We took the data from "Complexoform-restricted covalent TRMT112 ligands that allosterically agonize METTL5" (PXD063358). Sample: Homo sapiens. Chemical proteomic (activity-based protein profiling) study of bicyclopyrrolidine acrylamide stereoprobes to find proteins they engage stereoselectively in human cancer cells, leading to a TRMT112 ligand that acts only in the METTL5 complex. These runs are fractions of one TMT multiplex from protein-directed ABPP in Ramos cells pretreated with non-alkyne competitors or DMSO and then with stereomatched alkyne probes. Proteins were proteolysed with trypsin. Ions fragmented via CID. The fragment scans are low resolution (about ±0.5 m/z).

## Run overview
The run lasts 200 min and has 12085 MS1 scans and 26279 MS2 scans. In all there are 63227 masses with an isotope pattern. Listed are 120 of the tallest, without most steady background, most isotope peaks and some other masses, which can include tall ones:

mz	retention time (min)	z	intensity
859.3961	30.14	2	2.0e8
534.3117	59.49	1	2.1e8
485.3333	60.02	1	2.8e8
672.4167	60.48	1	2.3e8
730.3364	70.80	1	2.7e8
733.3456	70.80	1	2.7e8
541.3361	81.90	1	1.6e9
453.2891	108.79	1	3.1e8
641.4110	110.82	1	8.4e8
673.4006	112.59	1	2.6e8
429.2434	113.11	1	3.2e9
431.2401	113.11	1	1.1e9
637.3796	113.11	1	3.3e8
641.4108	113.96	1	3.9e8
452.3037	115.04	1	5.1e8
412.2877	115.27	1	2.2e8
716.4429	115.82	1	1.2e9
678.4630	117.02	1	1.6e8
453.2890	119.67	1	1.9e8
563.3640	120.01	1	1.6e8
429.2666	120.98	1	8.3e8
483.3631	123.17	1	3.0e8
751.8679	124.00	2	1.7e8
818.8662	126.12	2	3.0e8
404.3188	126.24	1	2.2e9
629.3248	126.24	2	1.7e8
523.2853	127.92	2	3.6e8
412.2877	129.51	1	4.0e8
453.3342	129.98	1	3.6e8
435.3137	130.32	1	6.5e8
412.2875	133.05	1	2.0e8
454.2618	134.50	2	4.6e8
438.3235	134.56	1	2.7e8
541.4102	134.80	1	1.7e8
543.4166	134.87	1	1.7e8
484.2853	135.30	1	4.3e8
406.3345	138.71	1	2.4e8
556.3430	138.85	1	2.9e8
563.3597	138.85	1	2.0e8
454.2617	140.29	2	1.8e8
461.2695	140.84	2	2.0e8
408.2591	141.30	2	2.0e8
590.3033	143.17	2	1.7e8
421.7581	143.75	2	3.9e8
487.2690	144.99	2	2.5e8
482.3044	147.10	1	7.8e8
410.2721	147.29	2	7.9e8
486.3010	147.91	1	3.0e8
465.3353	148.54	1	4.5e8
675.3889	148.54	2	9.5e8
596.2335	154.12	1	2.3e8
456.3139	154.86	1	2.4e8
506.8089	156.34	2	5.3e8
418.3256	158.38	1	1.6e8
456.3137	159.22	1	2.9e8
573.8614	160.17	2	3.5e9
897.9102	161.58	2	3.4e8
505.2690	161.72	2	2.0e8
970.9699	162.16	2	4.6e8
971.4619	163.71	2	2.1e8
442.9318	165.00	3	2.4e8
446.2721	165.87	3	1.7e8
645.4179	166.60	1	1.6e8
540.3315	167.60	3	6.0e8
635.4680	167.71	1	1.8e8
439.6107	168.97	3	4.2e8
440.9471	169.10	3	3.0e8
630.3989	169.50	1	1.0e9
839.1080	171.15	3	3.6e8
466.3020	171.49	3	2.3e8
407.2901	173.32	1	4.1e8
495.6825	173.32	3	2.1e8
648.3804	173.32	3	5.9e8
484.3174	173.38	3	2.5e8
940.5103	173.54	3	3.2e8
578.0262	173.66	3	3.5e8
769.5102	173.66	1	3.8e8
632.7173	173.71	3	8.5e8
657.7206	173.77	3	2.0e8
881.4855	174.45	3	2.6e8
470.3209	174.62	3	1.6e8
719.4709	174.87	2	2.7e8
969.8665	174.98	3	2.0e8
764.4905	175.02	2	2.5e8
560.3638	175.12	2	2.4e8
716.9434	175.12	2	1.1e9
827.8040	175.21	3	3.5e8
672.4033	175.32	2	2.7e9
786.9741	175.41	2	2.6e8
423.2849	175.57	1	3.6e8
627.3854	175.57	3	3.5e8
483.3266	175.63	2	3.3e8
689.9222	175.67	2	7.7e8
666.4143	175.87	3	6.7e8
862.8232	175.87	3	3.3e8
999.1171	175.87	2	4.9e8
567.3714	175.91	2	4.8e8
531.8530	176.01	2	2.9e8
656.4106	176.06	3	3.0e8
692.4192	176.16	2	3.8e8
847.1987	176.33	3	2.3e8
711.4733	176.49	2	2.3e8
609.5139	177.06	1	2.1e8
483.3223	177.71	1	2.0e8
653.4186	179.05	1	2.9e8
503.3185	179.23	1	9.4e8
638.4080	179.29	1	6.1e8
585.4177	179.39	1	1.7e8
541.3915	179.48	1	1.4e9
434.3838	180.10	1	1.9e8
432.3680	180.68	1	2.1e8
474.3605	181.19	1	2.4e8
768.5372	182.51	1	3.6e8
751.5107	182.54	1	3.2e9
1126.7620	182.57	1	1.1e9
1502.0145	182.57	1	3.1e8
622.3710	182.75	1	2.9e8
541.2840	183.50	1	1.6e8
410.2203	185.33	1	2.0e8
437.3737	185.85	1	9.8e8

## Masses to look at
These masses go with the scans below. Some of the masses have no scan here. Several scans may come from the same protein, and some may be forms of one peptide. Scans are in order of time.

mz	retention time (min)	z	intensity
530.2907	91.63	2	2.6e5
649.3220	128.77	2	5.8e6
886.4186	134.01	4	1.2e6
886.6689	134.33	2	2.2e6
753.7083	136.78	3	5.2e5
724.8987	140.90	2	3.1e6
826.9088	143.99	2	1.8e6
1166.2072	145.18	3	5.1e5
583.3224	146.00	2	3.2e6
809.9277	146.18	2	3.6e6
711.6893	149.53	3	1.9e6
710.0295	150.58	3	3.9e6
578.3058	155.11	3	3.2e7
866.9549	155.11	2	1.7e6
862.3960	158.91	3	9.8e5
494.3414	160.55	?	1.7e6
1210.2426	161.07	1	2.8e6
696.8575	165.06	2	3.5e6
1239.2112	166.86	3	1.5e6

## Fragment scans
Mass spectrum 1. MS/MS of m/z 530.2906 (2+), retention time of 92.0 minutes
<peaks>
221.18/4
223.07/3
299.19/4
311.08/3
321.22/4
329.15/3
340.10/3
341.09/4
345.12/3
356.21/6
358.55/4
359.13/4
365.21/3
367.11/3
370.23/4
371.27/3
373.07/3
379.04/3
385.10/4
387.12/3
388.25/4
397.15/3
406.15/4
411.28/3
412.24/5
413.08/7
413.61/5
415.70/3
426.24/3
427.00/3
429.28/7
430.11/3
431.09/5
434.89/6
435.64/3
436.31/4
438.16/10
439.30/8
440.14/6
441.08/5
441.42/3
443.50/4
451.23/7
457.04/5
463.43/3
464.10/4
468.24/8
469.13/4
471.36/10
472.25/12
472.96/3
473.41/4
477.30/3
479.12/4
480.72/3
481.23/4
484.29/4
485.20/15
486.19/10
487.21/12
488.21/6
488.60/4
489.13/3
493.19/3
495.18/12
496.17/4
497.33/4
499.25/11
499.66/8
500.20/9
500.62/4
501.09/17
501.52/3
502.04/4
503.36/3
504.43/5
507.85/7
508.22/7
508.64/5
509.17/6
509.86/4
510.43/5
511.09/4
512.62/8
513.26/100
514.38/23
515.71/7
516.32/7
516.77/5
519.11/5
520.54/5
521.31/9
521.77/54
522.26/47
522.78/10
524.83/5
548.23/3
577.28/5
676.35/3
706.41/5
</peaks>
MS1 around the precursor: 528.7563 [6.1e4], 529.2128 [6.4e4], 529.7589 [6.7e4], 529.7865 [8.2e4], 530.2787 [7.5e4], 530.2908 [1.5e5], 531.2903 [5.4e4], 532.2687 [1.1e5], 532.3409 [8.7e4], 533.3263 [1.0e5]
Peptide: not identified

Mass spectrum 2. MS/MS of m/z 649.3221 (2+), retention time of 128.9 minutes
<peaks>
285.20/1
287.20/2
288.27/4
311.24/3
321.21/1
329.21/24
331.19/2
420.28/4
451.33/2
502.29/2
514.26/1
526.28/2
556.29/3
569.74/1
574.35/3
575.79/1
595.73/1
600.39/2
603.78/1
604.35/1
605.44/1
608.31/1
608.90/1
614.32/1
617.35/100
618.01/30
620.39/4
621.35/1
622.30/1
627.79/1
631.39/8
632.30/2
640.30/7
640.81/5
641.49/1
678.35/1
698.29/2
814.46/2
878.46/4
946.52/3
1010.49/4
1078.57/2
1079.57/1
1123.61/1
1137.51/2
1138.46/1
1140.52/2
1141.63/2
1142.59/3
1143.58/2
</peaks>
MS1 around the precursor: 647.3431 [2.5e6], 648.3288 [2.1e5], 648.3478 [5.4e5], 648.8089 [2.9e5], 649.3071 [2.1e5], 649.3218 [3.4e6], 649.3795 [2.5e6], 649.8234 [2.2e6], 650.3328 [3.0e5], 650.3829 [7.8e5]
Peptide: [TMTpro]-DAEM[Oxidation]NELR (good, 90%)
Protein: ATR-interacting protein (ATRIP, Q8WXE1)
Fragment matches:
- precursor-H2O²⁺, 640.30
- b6, 1010.49
- y2, 288.27
- b1, 420.28
- b3, 620.39
- y7, 878.46
- b3 iso1, 621.35

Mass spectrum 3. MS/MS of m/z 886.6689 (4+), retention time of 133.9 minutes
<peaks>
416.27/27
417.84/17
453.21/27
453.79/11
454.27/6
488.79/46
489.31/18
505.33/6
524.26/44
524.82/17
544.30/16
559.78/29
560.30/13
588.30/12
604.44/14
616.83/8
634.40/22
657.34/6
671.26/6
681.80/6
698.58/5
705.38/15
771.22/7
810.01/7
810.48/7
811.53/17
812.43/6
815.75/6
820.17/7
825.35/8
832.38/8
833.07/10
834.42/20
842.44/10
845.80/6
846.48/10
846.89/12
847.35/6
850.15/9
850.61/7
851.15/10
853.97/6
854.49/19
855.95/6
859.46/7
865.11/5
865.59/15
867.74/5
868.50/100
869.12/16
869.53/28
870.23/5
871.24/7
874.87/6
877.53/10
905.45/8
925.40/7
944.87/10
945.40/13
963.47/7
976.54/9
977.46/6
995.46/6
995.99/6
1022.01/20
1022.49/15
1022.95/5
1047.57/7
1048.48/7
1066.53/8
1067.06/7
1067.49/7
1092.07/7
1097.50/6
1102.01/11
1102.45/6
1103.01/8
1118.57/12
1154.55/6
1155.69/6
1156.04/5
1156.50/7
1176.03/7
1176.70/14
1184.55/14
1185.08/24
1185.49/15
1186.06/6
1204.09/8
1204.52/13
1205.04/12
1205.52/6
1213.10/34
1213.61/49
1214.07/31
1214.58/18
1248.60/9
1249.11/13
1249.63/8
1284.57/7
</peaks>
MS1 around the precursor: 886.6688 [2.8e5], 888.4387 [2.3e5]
Peptide: [TMTpro]-EAEAEAAAAGGEQEAQATAAAGEGDNGPGLQGPSR isolated at M+1 (good, 85%); alternatively [TMTpro]-EAEAEAAAAGGEQEAQATAAAGEGDN[Deamidated]GPGLQGPSR (speculative, 10%)
Protein: NAD-dependent protein deacetylase sirtuin-1 (SIRT1, Q96EB6)
Fragment matches under the best match:
- y9, 868.50
- b7²⁺, 488.79
- b8²⁺, 524.26
- y26²⁺, 1213.10
- y4, 416.27
- b3, 634.40
- b5, 834.42
- b19-H2O²⁺, 1022.01
- y8, 811.53
- y5, 544.30
- b4, 705.38
- y25²⁺, 1184.55
- b9, 1118.57
- b21²⁺, 1102.01
- a6, 877.53
- b7, 976.54
- y27²⁺, 1248.60
- b20²⁺, 1066.53
- b6, 905.45
- b8, 1047.57
- b18²⁺, 995.46
- y12, 1154.55
- y11, 1097.50
- y6, 657.34
- b2, 505.33
- y8 iso1, 812.43
- b7 iso1, 977.46
- y24²⁺, 1156.04

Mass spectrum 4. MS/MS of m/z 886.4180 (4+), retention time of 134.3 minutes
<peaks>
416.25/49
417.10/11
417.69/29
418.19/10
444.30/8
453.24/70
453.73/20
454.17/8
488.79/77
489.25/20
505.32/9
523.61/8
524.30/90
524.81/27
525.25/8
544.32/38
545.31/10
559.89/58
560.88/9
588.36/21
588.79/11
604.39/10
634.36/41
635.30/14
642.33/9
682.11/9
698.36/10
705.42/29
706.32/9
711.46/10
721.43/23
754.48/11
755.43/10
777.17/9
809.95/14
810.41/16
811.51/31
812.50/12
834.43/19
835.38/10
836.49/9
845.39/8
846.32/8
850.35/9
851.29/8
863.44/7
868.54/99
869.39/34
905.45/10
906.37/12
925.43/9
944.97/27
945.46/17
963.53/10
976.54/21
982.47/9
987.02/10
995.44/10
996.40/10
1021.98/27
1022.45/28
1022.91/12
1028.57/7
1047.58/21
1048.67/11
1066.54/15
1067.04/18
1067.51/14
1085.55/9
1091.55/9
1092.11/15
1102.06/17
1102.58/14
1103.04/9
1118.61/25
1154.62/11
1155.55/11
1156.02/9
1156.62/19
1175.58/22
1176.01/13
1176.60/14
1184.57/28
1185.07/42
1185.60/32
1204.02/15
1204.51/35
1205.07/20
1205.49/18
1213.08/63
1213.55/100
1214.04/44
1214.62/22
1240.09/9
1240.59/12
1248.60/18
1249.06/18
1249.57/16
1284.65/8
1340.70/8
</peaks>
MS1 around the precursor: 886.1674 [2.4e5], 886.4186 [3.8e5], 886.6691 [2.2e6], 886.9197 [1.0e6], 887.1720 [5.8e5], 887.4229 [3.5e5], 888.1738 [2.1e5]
Peptide: [TMTpro]-EAEAEAAAAGGEQEAQATAAAGEGDNGPGLQGPSR (firm, 99%)
Protein: NAD-dependent protein deacetylase sirtuin-1 (SIRT1, Q96EB6)
Fragment matches:
- y26²⁺, 1213.55
- y9, 868.54
- y4, 416.25
- b3, 634.36
- y5, 544.32
- y9 iso1, 869.39
- y8, 811.51
- b4, 705.42
- y25²⁺, 1184.57
- b17²⁺, 944.97
- b9, 1118.61
- b10, 1175.58
- b7, 976.54
- b8, 1047.58
- b5, 834.43
- y27²⁺, 1248.60
- b21²⁺, 1102.06
- b20²⁺, 1066.54
- b3 iso1, 635.30
- y8 iso1, 812.50
- y12, 1154.62
- y4 iso1, 417.10
- b8 iso1, 1048.67
- b6, 905.45
- y5 iso1, 545.31
- b18²⁺, 995.44
- b5 iso1, 835.38
- y24²⁺, 1156.02
- b4 iso1, 706.32
- y23²⁺, 1091.55
- y10, 982.47
- b2, 505.32
- y14, 1340.70
- b15²⁺, 845.39
- y19²⁺, 863.44

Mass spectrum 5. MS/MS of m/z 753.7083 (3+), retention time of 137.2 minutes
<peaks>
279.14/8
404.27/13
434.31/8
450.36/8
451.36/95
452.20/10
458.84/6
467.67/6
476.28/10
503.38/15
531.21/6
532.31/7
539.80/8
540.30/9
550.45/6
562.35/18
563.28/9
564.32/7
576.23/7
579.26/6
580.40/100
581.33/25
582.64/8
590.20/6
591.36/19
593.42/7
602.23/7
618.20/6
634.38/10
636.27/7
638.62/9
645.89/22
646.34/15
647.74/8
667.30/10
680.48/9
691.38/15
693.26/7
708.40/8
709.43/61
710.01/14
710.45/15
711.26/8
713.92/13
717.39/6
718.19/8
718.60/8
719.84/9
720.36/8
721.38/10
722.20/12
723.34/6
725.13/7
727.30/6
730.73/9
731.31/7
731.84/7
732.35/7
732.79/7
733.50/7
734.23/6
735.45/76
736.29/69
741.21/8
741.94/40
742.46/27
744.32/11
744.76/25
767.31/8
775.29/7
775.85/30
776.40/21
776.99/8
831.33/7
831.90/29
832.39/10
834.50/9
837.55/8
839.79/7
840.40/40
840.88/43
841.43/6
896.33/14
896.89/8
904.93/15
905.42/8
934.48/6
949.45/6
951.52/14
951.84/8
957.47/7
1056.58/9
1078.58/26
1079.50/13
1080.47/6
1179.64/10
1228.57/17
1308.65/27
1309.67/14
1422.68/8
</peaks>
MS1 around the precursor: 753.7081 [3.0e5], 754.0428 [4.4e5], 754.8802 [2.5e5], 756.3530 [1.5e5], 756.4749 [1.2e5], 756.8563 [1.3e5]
Peptide: [TMTpro]-VVDESDETENQEEK[TMTpro] (firm, 99%)
Protein: WD repeat and HMG-box DNA-binding protein 1 (WDHD1, O75717)
Fragment matches:
- y2, 580.40
- y1, 451.36
- y3, 709.43
- b12²⁺, 840.40
- b11²⁺, 775.85
- b9, 1308.65
- b7, 1078.58
- y2 iso1, 581.33
- b9-H2O²⁺, 645.89
- y7²⁺, 591.36
- y2-H2O, 562.35
- b13²⁺, 904.93
- b2, 503.38
- y3-H2O, 691.38
- b9 iso1, 1309.67
- y5, 951.52
- b7 iso1, 1079.50
- b1, 404.27
- y5²⁺, 476.28
- b8, 1179.64
- y1 iso1, 452.20
- b5, 834.50
- y2-H2O iso1, 563.28
- y1-NH3, 434.31
- b10, 1422.68
- y4, 837.55
- b7²⁺, 539.80
- b6, 949.45
- y5-NH3, 934.48

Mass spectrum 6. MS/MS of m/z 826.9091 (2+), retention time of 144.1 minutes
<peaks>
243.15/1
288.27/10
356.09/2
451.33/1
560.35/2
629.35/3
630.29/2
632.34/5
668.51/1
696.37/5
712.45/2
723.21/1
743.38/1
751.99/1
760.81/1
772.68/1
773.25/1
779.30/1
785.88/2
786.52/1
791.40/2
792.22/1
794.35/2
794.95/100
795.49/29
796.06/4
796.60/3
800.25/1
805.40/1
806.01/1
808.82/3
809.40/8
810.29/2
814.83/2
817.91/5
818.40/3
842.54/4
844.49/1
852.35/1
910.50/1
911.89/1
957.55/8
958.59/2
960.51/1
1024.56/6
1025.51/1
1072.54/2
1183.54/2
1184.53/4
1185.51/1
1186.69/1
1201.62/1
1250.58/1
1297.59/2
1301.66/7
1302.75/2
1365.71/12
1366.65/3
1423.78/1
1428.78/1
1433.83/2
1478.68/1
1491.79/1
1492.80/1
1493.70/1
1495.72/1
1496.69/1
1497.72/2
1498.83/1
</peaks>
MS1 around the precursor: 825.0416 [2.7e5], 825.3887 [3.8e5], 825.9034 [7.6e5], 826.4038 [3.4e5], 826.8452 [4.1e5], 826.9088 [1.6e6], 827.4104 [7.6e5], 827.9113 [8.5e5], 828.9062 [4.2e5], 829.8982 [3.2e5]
Peptide: [TMTpro]-M[Oxidation]EDLTNPEDIR (firm, 99%)
Protein: Ribosome biogenesis protein BMS1 homolog (BMS1, Q14692)
Fragment matches:
- b9, 1365.71
- y2, 288.27
- b4, 809.40
- y8, 957.55
- b6, 1024.56
- precursor-H2O²⁺, 817.91
- b3, 696.37
- y10-NH3, 1184.53
- y5, 629.35
- b9 iso1, 1366.65
- b4 iso1, 810.29
- y8 iso1, 958.59
- y5 iso1, 630.29
- y10-NH3 iso1, 1185.51
- b6 iso1, 1025.51

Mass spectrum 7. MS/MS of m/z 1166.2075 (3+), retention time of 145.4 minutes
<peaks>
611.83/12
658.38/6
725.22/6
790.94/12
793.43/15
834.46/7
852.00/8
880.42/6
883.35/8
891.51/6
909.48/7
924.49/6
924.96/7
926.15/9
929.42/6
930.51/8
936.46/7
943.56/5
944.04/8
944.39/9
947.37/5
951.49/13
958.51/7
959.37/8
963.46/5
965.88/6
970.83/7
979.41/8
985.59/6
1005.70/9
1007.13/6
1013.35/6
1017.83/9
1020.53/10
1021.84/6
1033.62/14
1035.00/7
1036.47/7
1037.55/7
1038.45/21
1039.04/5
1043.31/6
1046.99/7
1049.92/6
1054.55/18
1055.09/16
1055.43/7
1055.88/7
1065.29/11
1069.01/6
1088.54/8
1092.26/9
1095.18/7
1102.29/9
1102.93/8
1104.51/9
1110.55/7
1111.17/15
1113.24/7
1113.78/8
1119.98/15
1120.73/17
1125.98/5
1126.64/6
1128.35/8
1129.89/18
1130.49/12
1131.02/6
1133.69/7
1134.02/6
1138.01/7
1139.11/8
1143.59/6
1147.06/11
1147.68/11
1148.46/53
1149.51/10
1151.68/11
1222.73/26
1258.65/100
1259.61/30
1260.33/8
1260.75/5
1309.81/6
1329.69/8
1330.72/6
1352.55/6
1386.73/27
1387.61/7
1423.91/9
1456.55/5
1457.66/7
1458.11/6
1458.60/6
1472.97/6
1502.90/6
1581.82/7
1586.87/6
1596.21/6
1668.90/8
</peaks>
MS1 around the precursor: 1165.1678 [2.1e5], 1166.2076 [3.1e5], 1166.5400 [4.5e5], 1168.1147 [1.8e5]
Peptide: [TMTpro]-DNSTASASLASNGTSGGQEAGAPEEEEDELLR (good, 90%)
Protein: Remodeling and spacing factor 1 (RSF1, Q96T23)
Fragment matches:
- y10, 1258.65
- y10 iso1, 1259.61
- y12, 1386.73
- b10, 1222.73
- b8, 1038.45
- b22²⁺, 1119.98
- b22-H2O²⁺, 1111.17
- b5, 793.43
- b7, 951.49
- b9, 1151.68
- b19²⁺ or b8-H2O, 1020.53
- y11, 1329.69
- b15, 1668.90
- y13, 1457.66
- y18²⁺, 958.51
- y12 iso1, 1387.61
- b14, 1581.82
- y20²⁺, 1037.55
- b9-H2O, 1133.69
- y9-H2O, 1143.59
- b11, 1309.81
- b6, 880.42
- y11 iso1, 1330.72
- y14, 1586.87

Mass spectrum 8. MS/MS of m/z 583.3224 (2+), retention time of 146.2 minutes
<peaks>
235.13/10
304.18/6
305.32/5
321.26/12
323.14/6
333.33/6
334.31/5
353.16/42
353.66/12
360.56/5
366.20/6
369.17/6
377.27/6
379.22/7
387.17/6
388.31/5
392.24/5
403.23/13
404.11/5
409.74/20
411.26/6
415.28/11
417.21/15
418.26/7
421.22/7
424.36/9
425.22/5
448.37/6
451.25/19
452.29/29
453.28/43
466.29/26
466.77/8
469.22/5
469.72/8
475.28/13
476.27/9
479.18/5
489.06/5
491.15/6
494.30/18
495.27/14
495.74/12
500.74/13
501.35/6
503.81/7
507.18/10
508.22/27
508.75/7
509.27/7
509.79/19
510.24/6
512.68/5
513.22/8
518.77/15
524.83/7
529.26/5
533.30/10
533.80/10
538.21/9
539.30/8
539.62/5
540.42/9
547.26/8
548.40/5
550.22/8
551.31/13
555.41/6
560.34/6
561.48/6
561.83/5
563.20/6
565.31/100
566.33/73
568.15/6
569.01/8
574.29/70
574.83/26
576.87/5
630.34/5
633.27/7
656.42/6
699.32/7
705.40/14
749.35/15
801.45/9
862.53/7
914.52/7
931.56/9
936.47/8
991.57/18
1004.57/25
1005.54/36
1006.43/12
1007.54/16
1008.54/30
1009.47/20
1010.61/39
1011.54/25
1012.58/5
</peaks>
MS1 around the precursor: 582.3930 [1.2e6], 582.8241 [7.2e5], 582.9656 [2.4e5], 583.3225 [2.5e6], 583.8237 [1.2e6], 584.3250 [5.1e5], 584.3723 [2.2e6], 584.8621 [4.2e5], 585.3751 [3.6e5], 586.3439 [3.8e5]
Peptide: [TMTpro]-VESELER (speculative, 15%); alternatively [TMTpro]-DLSELER (speculative, 15%); alternatively something unlisted (fair, 70%)
Protein: DENN domain-containing protein 11 (DENND11, A4D1U4) (or a close relative), if the peptide is right
Fragment matches under the best match:
- precursor-H2O²⁺, 574.29
- b6, 991.57
- y3, 417.21
- b4, 749.35
- b2, 533.30
- b5, 862.53
- y5, 633.27
- y2, 304.18
- y4-NH3, 529.26

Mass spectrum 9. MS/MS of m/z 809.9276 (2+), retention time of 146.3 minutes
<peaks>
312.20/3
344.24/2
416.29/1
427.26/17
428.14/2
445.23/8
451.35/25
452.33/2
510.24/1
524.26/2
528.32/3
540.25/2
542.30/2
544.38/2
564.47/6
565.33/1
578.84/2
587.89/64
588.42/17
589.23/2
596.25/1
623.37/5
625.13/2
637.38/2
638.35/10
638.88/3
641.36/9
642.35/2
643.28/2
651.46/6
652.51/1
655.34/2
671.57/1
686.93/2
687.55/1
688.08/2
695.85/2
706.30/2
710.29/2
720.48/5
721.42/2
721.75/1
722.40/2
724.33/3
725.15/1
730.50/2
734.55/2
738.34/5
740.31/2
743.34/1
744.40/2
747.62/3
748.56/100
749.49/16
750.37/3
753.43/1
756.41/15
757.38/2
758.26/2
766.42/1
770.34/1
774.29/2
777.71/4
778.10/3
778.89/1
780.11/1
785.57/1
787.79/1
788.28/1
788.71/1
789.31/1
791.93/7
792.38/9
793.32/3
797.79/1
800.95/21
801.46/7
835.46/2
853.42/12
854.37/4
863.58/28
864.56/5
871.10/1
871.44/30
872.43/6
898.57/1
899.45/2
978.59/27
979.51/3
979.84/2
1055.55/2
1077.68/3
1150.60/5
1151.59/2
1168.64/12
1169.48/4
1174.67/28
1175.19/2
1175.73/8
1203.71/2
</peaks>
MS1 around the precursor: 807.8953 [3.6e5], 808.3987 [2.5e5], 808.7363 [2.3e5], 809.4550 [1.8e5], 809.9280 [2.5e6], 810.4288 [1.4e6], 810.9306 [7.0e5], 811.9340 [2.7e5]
Peptide: IDDTPVDDPSLK[TMTpro] (firm, 99%)
Protein: F-box/LRR-repeat protein 3 (FBXL3, Q9UKT7)
Fragment matches:
- y4, 748.56
- y8²⁺, 587.89
- b8, 871.44
- y8, 1174.67
- y5, 863.58
- y6, 978.59
- y1, 451.35
- precursor-H2O²⁺, 800.95
- b4-H2O, 427.26
- y4 iso1, 749.49
- b7, 756.41
- b8-H2O, 853.42
- b11, 1168.64
- y9²⁺, 638.35
- b6, 641.36
- b4, 445.23
- y2, 564.47
- b8 iso1, 872.43
- y3, 651.46
- b7-H2O, 738.34
- b6-H2O, 623.37
- b11-H2O, 1150.60
- y5 iso1, 864.56
- b11 iso1, 1169.48
- b8-H2O iso1, 854.37
- y6 iso1, 979.51
- y7, 1077.68
- b7 iso1, 757.38
- y1 iso1, 452.33
- b10, 1055.55
- b4-H2O iso1, 428.14
- b6 iso1, 642.35
- b11-H2O iso1, 1151.59
- y3 iso1, 652.51
- y2 iso1, 565.33

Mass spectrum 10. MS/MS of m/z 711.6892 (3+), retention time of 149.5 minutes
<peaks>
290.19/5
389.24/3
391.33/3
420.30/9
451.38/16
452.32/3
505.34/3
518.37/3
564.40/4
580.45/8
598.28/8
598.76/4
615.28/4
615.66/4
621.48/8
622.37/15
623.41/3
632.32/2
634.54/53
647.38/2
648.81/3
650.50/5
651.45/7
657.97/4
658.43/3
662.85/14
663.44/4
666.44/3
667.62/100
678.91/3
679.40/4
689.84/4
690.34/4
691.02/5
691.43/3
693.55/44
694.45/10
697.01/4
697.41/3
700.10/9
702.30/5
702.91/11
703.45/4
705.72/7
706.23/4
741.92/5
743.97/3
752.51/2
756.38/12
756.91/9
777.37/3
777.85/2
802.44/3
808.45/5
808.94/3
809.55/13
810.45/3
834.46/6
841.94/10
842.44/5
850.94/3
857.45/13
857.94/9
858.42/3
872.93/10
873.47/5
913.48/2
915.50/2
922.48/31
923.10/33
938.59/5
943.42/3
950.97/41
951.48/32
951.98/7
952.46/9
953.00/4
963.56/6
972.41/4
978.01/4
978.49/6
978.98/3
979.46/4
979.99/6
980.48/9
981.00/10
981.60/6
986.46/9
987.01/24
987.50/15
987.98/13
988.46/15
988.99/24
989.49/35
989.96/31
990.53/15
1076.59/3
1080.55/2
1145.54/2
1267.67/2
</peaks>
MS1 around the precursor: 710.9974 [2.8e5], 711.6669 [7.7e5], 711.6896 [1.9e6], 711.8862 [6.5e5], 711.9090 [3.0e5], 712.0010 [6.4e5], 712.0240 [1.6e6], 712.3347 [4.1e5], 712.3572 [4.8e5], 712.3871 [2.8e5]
Peptide: [TMTpro]-DSDRNSSEEGTAEK[TMTpro] (firm, 99%)
Protein: F-box/LRR-repeat protein 3 (FBXL3, Q9UKT7)
Fragment matches:
- y1, 451.38
- b3, 622.37
- b9²⁺, 662.85
- y5, 809.55
- y13²⁺, 857.45
- y11²⁺, 756.38
- b13²⁺, 841.94
- b1, 420.30
- y9²⁺, 621.48
- y2, 580.45
- y3, 651.45
- y6, 938.59
- b3 iso1, 623.41
- y1 iso1, 452.32
- y5 iso1, 810.45
- y4, 752.51

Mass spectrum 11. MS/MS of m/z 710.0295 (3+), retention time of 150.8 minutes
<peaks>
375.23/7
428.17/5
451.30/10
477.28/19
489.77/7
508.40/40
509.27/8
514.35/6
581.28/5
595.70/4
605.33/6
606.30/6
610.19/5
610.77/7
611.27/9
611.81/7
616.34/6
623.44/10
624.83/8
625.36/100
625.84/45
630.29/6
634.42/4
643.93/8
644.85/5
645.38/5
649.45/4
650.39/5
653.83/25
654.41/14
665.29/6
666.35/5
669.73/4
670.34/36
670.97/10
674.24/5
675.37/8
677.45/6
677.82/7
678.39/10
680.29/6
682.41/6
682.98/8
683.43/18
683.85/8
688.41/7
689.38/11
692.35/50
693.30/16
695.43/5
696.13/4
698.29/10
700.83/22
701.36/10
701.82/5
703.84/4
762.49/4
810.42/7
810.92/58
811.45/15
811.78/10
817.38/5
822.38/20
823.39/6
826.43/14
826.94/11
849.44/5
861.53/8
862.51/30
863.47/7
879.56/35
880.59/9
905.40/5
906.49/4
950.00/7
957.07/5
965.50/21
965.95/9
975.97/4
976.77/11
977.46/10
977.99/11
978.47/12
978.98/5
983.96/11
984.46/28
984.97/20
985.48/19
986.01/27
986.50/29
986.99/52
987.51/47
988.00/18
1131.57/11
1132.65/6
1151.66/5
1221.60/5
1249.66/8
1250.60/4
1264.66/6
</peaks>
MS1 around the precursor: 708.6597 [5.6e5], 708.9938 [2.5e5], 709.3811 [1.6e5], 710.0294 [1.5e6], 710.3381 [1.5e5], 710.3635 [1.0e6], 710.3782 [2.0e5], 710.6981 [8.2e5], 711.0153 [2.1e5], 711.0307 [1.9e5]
Peptide: [TMTpro]-GDETDRGVDQQDGK[TMTpro] (firm, 99%)
Protein: Caspase-2 (CASP2, P42575)
Fragment matches:
- b9²⁺, 625.36
- b12²⁺, 810.92
- y2, 508.40
- y5, 879.56
- y5-NH3, 862.51
- y9²⁺, 653.83
- b5, 822.38
- b2, 477.28
- y12²⁺, 826.43
- b6, 978.47
- b10²⁺ or b4-H2O, 689.38
- y6-NH3, 977.46
- y1, 451.30
- y3, 623.44
- y5 iso1, 880.59
- b9, 1249.66
- y5-H2O, 861.53
- y2 iso1, 509.27
- y5-NH3 iso1, 863.47
- b5 iso1, 823.39
- b9 iso1, 1250.60

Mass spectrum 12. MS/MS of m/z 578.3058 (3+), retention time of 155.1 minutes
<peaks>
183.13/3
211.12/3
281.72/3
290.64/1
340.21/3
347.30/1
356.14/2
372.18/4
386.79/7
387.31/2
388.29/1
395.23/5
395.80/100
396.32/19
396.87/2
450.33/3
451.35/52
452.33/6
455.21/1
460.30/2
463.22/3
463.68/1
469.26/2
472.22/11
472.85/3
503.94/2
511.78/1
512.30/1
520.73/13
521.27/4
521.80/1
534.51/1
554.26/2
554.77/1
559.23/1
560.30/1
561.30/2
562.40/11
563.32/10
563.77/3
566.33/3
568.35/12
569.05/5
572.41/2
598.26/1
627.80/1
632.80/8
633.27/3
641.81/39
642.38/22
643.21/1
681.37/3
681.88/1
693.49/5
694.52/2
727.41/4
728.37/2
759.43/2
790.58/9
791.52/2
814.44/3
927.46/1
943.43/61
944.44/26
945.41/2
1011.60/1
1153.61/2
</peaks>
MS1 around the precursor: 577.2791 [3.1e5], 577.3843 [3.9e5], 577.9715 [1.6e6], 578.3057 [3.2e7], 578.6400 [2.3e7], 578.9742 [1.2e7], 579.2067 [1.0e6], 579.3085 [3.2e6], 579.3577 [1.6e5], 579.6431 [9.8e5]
Peptide: SQRPEESEPLEK[TMTpro] (firm, 99%)
Protein: 5'-nucleotidase domain-containing protein 1 (NT5DC1, Q5TFE4)
Fragment matches:
- y4²⁺, 395.80
- b8, 943.43
- y1, 451.35
- b11²⁺, 641.81
- b8 iso1, 944.44
- b9²⁺, 520.73
- y7²⁺ or b10-H2O²⁺, 568.35
- b8²⁺, 472.22
- y2-H2O, 562.40
- y4, 790.58
- y3, 693.49
- b6, 727.41
- b3, 372.18
- y9²⁺, 681.37
- b8-H2O²⁺, 463.22
- b7, 814.44
- precursor-H2O³⁺, 572.41
- b10, 1153.61
- b6 iso1, 728.37
- y4 iso1, 791.52
- y3 iso1, 694.52

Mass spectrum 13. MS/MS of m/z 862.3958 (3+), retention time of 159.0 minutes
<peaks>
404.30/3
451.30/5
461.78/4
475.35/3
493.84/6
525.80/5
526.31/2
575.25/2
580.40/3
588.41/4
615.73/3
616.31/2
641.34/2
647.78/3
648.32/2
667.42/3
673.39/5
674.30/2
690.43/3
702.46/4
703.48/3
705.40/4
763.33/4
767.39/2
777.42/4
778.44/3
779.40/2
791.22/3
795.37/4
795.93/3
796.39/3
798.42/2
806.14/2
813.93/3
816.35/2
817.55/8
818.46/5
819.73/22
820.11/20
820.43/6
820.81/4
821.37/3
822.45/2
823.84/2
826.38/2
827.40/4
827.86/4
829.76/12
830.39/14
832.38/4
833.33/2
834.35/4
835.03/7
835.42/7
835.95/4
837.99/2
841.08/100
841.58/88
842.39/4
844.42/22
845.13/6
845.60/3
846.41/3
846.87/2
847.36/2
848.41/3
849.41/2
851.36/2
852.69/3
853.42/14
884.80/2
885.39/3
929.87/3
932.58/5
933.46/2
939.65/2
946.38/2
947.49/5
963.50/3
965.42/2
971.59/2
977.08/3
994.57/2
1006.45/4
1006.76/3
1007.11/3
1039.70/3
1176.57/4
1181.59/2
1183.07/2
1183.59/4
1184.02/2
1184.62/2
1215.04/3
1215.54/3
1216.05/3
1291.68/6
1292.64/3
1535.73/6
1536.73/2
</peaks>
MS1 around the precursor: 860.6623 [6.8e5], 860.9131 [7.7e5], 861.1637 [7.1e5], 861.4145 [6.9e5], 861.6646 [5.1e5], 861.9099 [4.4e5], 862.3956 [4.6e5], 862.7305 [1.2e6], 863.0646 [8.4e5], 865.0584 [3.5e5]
Peptide: [TMTpro]-GIINDDEDDEDLM[Oxidation]M[Oxidation]ASGRPR (good, 90%)
Protein: WD repeat and HMG-box DNA-binding protein 1 (WDHD1, O75717)
Fragment matches:
- b5, 817.55
- b11, 1535.73
- b9, 1291.68
- b6, 932.58
- b5 iso1, 818.46
- b4, 702.46
- b8, 1176.57
- y12²⁺, 705.40
- y14²⁺, 827.40
- b3, 588.41
- b9 iso1, 1292.64
- b2, 475.35
- b4 iso1, 703.48
- b11 iso1, 1536.73

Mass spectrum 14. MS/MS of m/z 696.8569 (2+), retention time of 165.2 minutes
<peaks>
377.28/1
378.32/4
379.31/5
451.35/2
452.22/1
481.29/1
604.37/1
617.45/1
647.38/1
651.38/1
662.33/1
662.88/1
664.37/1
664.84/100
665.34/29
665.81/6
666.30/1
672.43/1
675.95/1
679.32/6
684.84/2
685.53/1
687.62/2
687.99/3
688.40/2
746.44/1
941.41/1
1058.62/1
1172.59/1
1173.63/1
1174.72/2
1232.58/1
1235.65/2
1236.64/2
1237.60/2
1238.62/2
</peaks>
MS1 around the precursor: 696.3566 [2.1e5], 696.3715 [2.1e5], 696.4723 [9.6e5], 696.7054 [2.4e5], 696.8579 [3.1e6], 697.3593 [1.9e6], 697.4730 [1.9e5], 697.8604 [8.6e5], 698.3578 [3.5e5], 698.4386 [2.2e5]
Peptide: [TMTpro]-M[Oxidation]FFIQAC[Carbamidomethyl]R (good, 90%)
Protein: Caspase-2 (CASP2, P42575)
Fragment matches:
- precursor-H2O²⁺, 687.99

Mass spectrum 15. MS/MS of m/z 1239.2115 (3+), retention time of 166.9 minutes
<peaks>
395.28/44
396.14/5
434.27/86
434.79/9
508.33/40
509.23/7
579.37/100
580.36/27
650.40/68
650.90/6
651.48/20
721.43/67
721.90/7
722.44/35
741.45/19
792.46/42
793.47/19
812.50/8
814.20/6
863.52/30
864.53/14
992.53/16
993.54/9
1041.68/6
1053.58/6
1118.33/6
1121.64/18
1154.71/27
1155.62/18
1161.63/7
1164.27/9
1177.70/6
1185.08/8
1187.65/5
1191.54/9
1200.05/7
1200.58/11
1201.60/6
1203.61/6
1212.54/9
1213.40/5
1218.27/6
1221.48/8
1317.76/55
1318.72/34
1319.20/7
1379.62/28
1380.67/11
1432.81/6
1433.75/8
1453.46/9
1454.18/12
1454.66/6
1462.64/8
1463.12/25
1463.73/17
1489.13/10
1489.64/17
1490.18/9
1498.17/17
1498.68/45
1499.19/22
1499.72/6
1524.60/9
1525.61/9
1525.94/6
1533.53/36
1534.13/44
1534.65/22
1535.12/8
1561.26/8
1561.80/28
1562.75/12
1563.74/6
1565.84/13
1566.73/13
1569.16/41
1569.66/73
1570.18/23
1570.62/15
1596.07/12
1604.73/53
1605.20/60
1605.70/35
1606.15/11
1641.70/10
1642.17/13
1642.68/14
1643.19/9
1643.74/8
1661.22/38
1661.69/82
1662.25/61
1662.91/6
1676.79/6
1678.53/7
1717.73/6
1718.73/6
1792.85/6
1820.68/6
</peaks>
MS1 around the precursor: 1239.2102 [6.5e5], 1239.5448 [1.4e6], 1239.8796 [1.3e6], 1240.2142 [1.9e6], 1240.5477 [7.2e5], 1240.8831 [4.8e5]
Peptide: [TMTpro]-EPPLADNLYDEDDDDEGEEEEEAAAAAIGYR (firm, 99%)
Protein: NAD-dependent protein deacetylase sirtuin-1 (SIRT1, Q96EB6)
Fragment matches:
- y5, 579.37
- b1, 434.27
- b28²⁺, 1661.69
- y6, 650.40
- y7, 721.43
- b9, 1317.76
- b27²⁺, 1604.73
- b25²⁺, 1534.13
- y3, 395.28
- y8, 792.46
- b26²⁺, 1569.16
- y4, 508.33
- b9 iso1, 1318.72
- y9, 863.52
- b11, 1561.80
- y13, 1379.62
- b8, 1154.71
- y5 iso1, 580.36
- y8 iso1, 793.47
- b4, 741.45
- y11, 1121.64
- b8 iso1, 1155.62
- b24²⁺, 1498.17
- y10, 992.53
- y9 iso1, 864.53
- y15 iso1, 1566.73
- y30²⁺, 1642.17
- y15, 1565.84
- b11 iso1, 1562.75
- y13 iso1, 1380.67
- b24-H2O²⁺, 1489.13
- y10 iso1, 993.54
- b5, 812.50
- b23²⁺, 1462.64
- y22²⁺, 1200.05
- y4 iso1, 509.23
- y17-NH3, 1792.85
- b7, 1041.68
- b10, 1432.81
- y3 iso1, 396.14

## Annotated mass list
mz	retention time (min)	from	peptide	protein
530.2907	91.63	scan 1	unassigned	-
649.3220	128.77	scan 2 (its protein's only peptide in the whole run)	[TMTpro]-DAEM[Oxidation]NELR	ATRIP (rests on one peptide)
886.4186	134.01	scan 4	[TMTpro]-EAEAEAAAAGGEQEAQATAAAGEGDNGPGLQGPSR	SIRT1
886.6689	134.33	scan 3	[TMTpro]-EAEAEAAAAGGEQEAQATAAAGEGDNGPGLQGPSR isolated at M+1	SIRT1
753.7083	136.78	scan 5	[TMTpro]-VVDESDETENQEEK[TMTpro]	WDHD1
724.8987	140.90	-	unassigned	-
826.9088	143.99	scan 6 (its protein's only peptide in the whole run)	[TMTpro]-M[Oxidation]EDLTNPEDIR	BMS1 (rests on one peptide)
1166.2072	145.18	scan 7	[TMTpro]-DNSTASASLASNGTSGGQEAGAPEEEEDELLR	RSF1
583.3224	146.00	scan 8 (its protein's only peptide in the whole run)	[TMTpro]-VESELER (only a guess)	DENND11 (or a close relative), if the peptide is right (rests on one peptide)
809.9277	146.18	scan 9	IDDTPVDDPSLK[TMTpro]	FBXL3
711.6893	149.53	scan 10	[TMTpro]-DSDRNSSEEGTAEK[TMTpro]	FBXL3
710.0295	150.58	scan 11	[TMTpro]-GDETDRGVDQQDGK[TMTpro]	CASP2
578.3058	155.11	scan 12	SQRPEESEPLEK[TMTpro]	NT5DC1
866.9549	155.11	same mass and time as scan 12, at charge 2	SQRPEESEPLEK[TMTpro]	NT5DC1
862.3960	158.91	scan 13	[TMTpro]-GIINDDEDDEDLM[Oxidation]M[Oxidation]ASGRPR	WDHD1
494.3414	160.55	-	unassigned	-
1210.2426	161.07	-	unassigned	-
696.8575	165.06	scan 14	[TMTpro]-M[Oxidation]FFIQAC[Carbamidomethyl]R	CASP2
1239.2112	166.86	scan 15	[TMTpro]-EPPLADNLYDEDDDDEGEEEEEAAAAAIGYR	SIRT1

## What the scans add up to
- Scans 3, 4 and 15: 2 peptides of NAD-dependent protein deacetylase sirtuin-1 (SIRT1, Q96EB6). These scans cover residues 78-143 of its 747 residues.
- Scans 5 and 13: 2 peptides of WD repeat and HMG-box DNA-binding protein 1 (WDHD1, O75717). These scans cover residues 352-371 and 1086-1099 of its 1129 residues.
- Scans 9 and 10: 2 peptides of F-box/LRR-repeat protein 3 (FBXL3, Q9UKT7). These scans cover residues 7-20 and 179-190 of its 428 residues.
- Scans 11 and 14: 2 peptides of Caspase-2 (CASP2, P42575). These scans cover residues 314-335 of its 452 residues.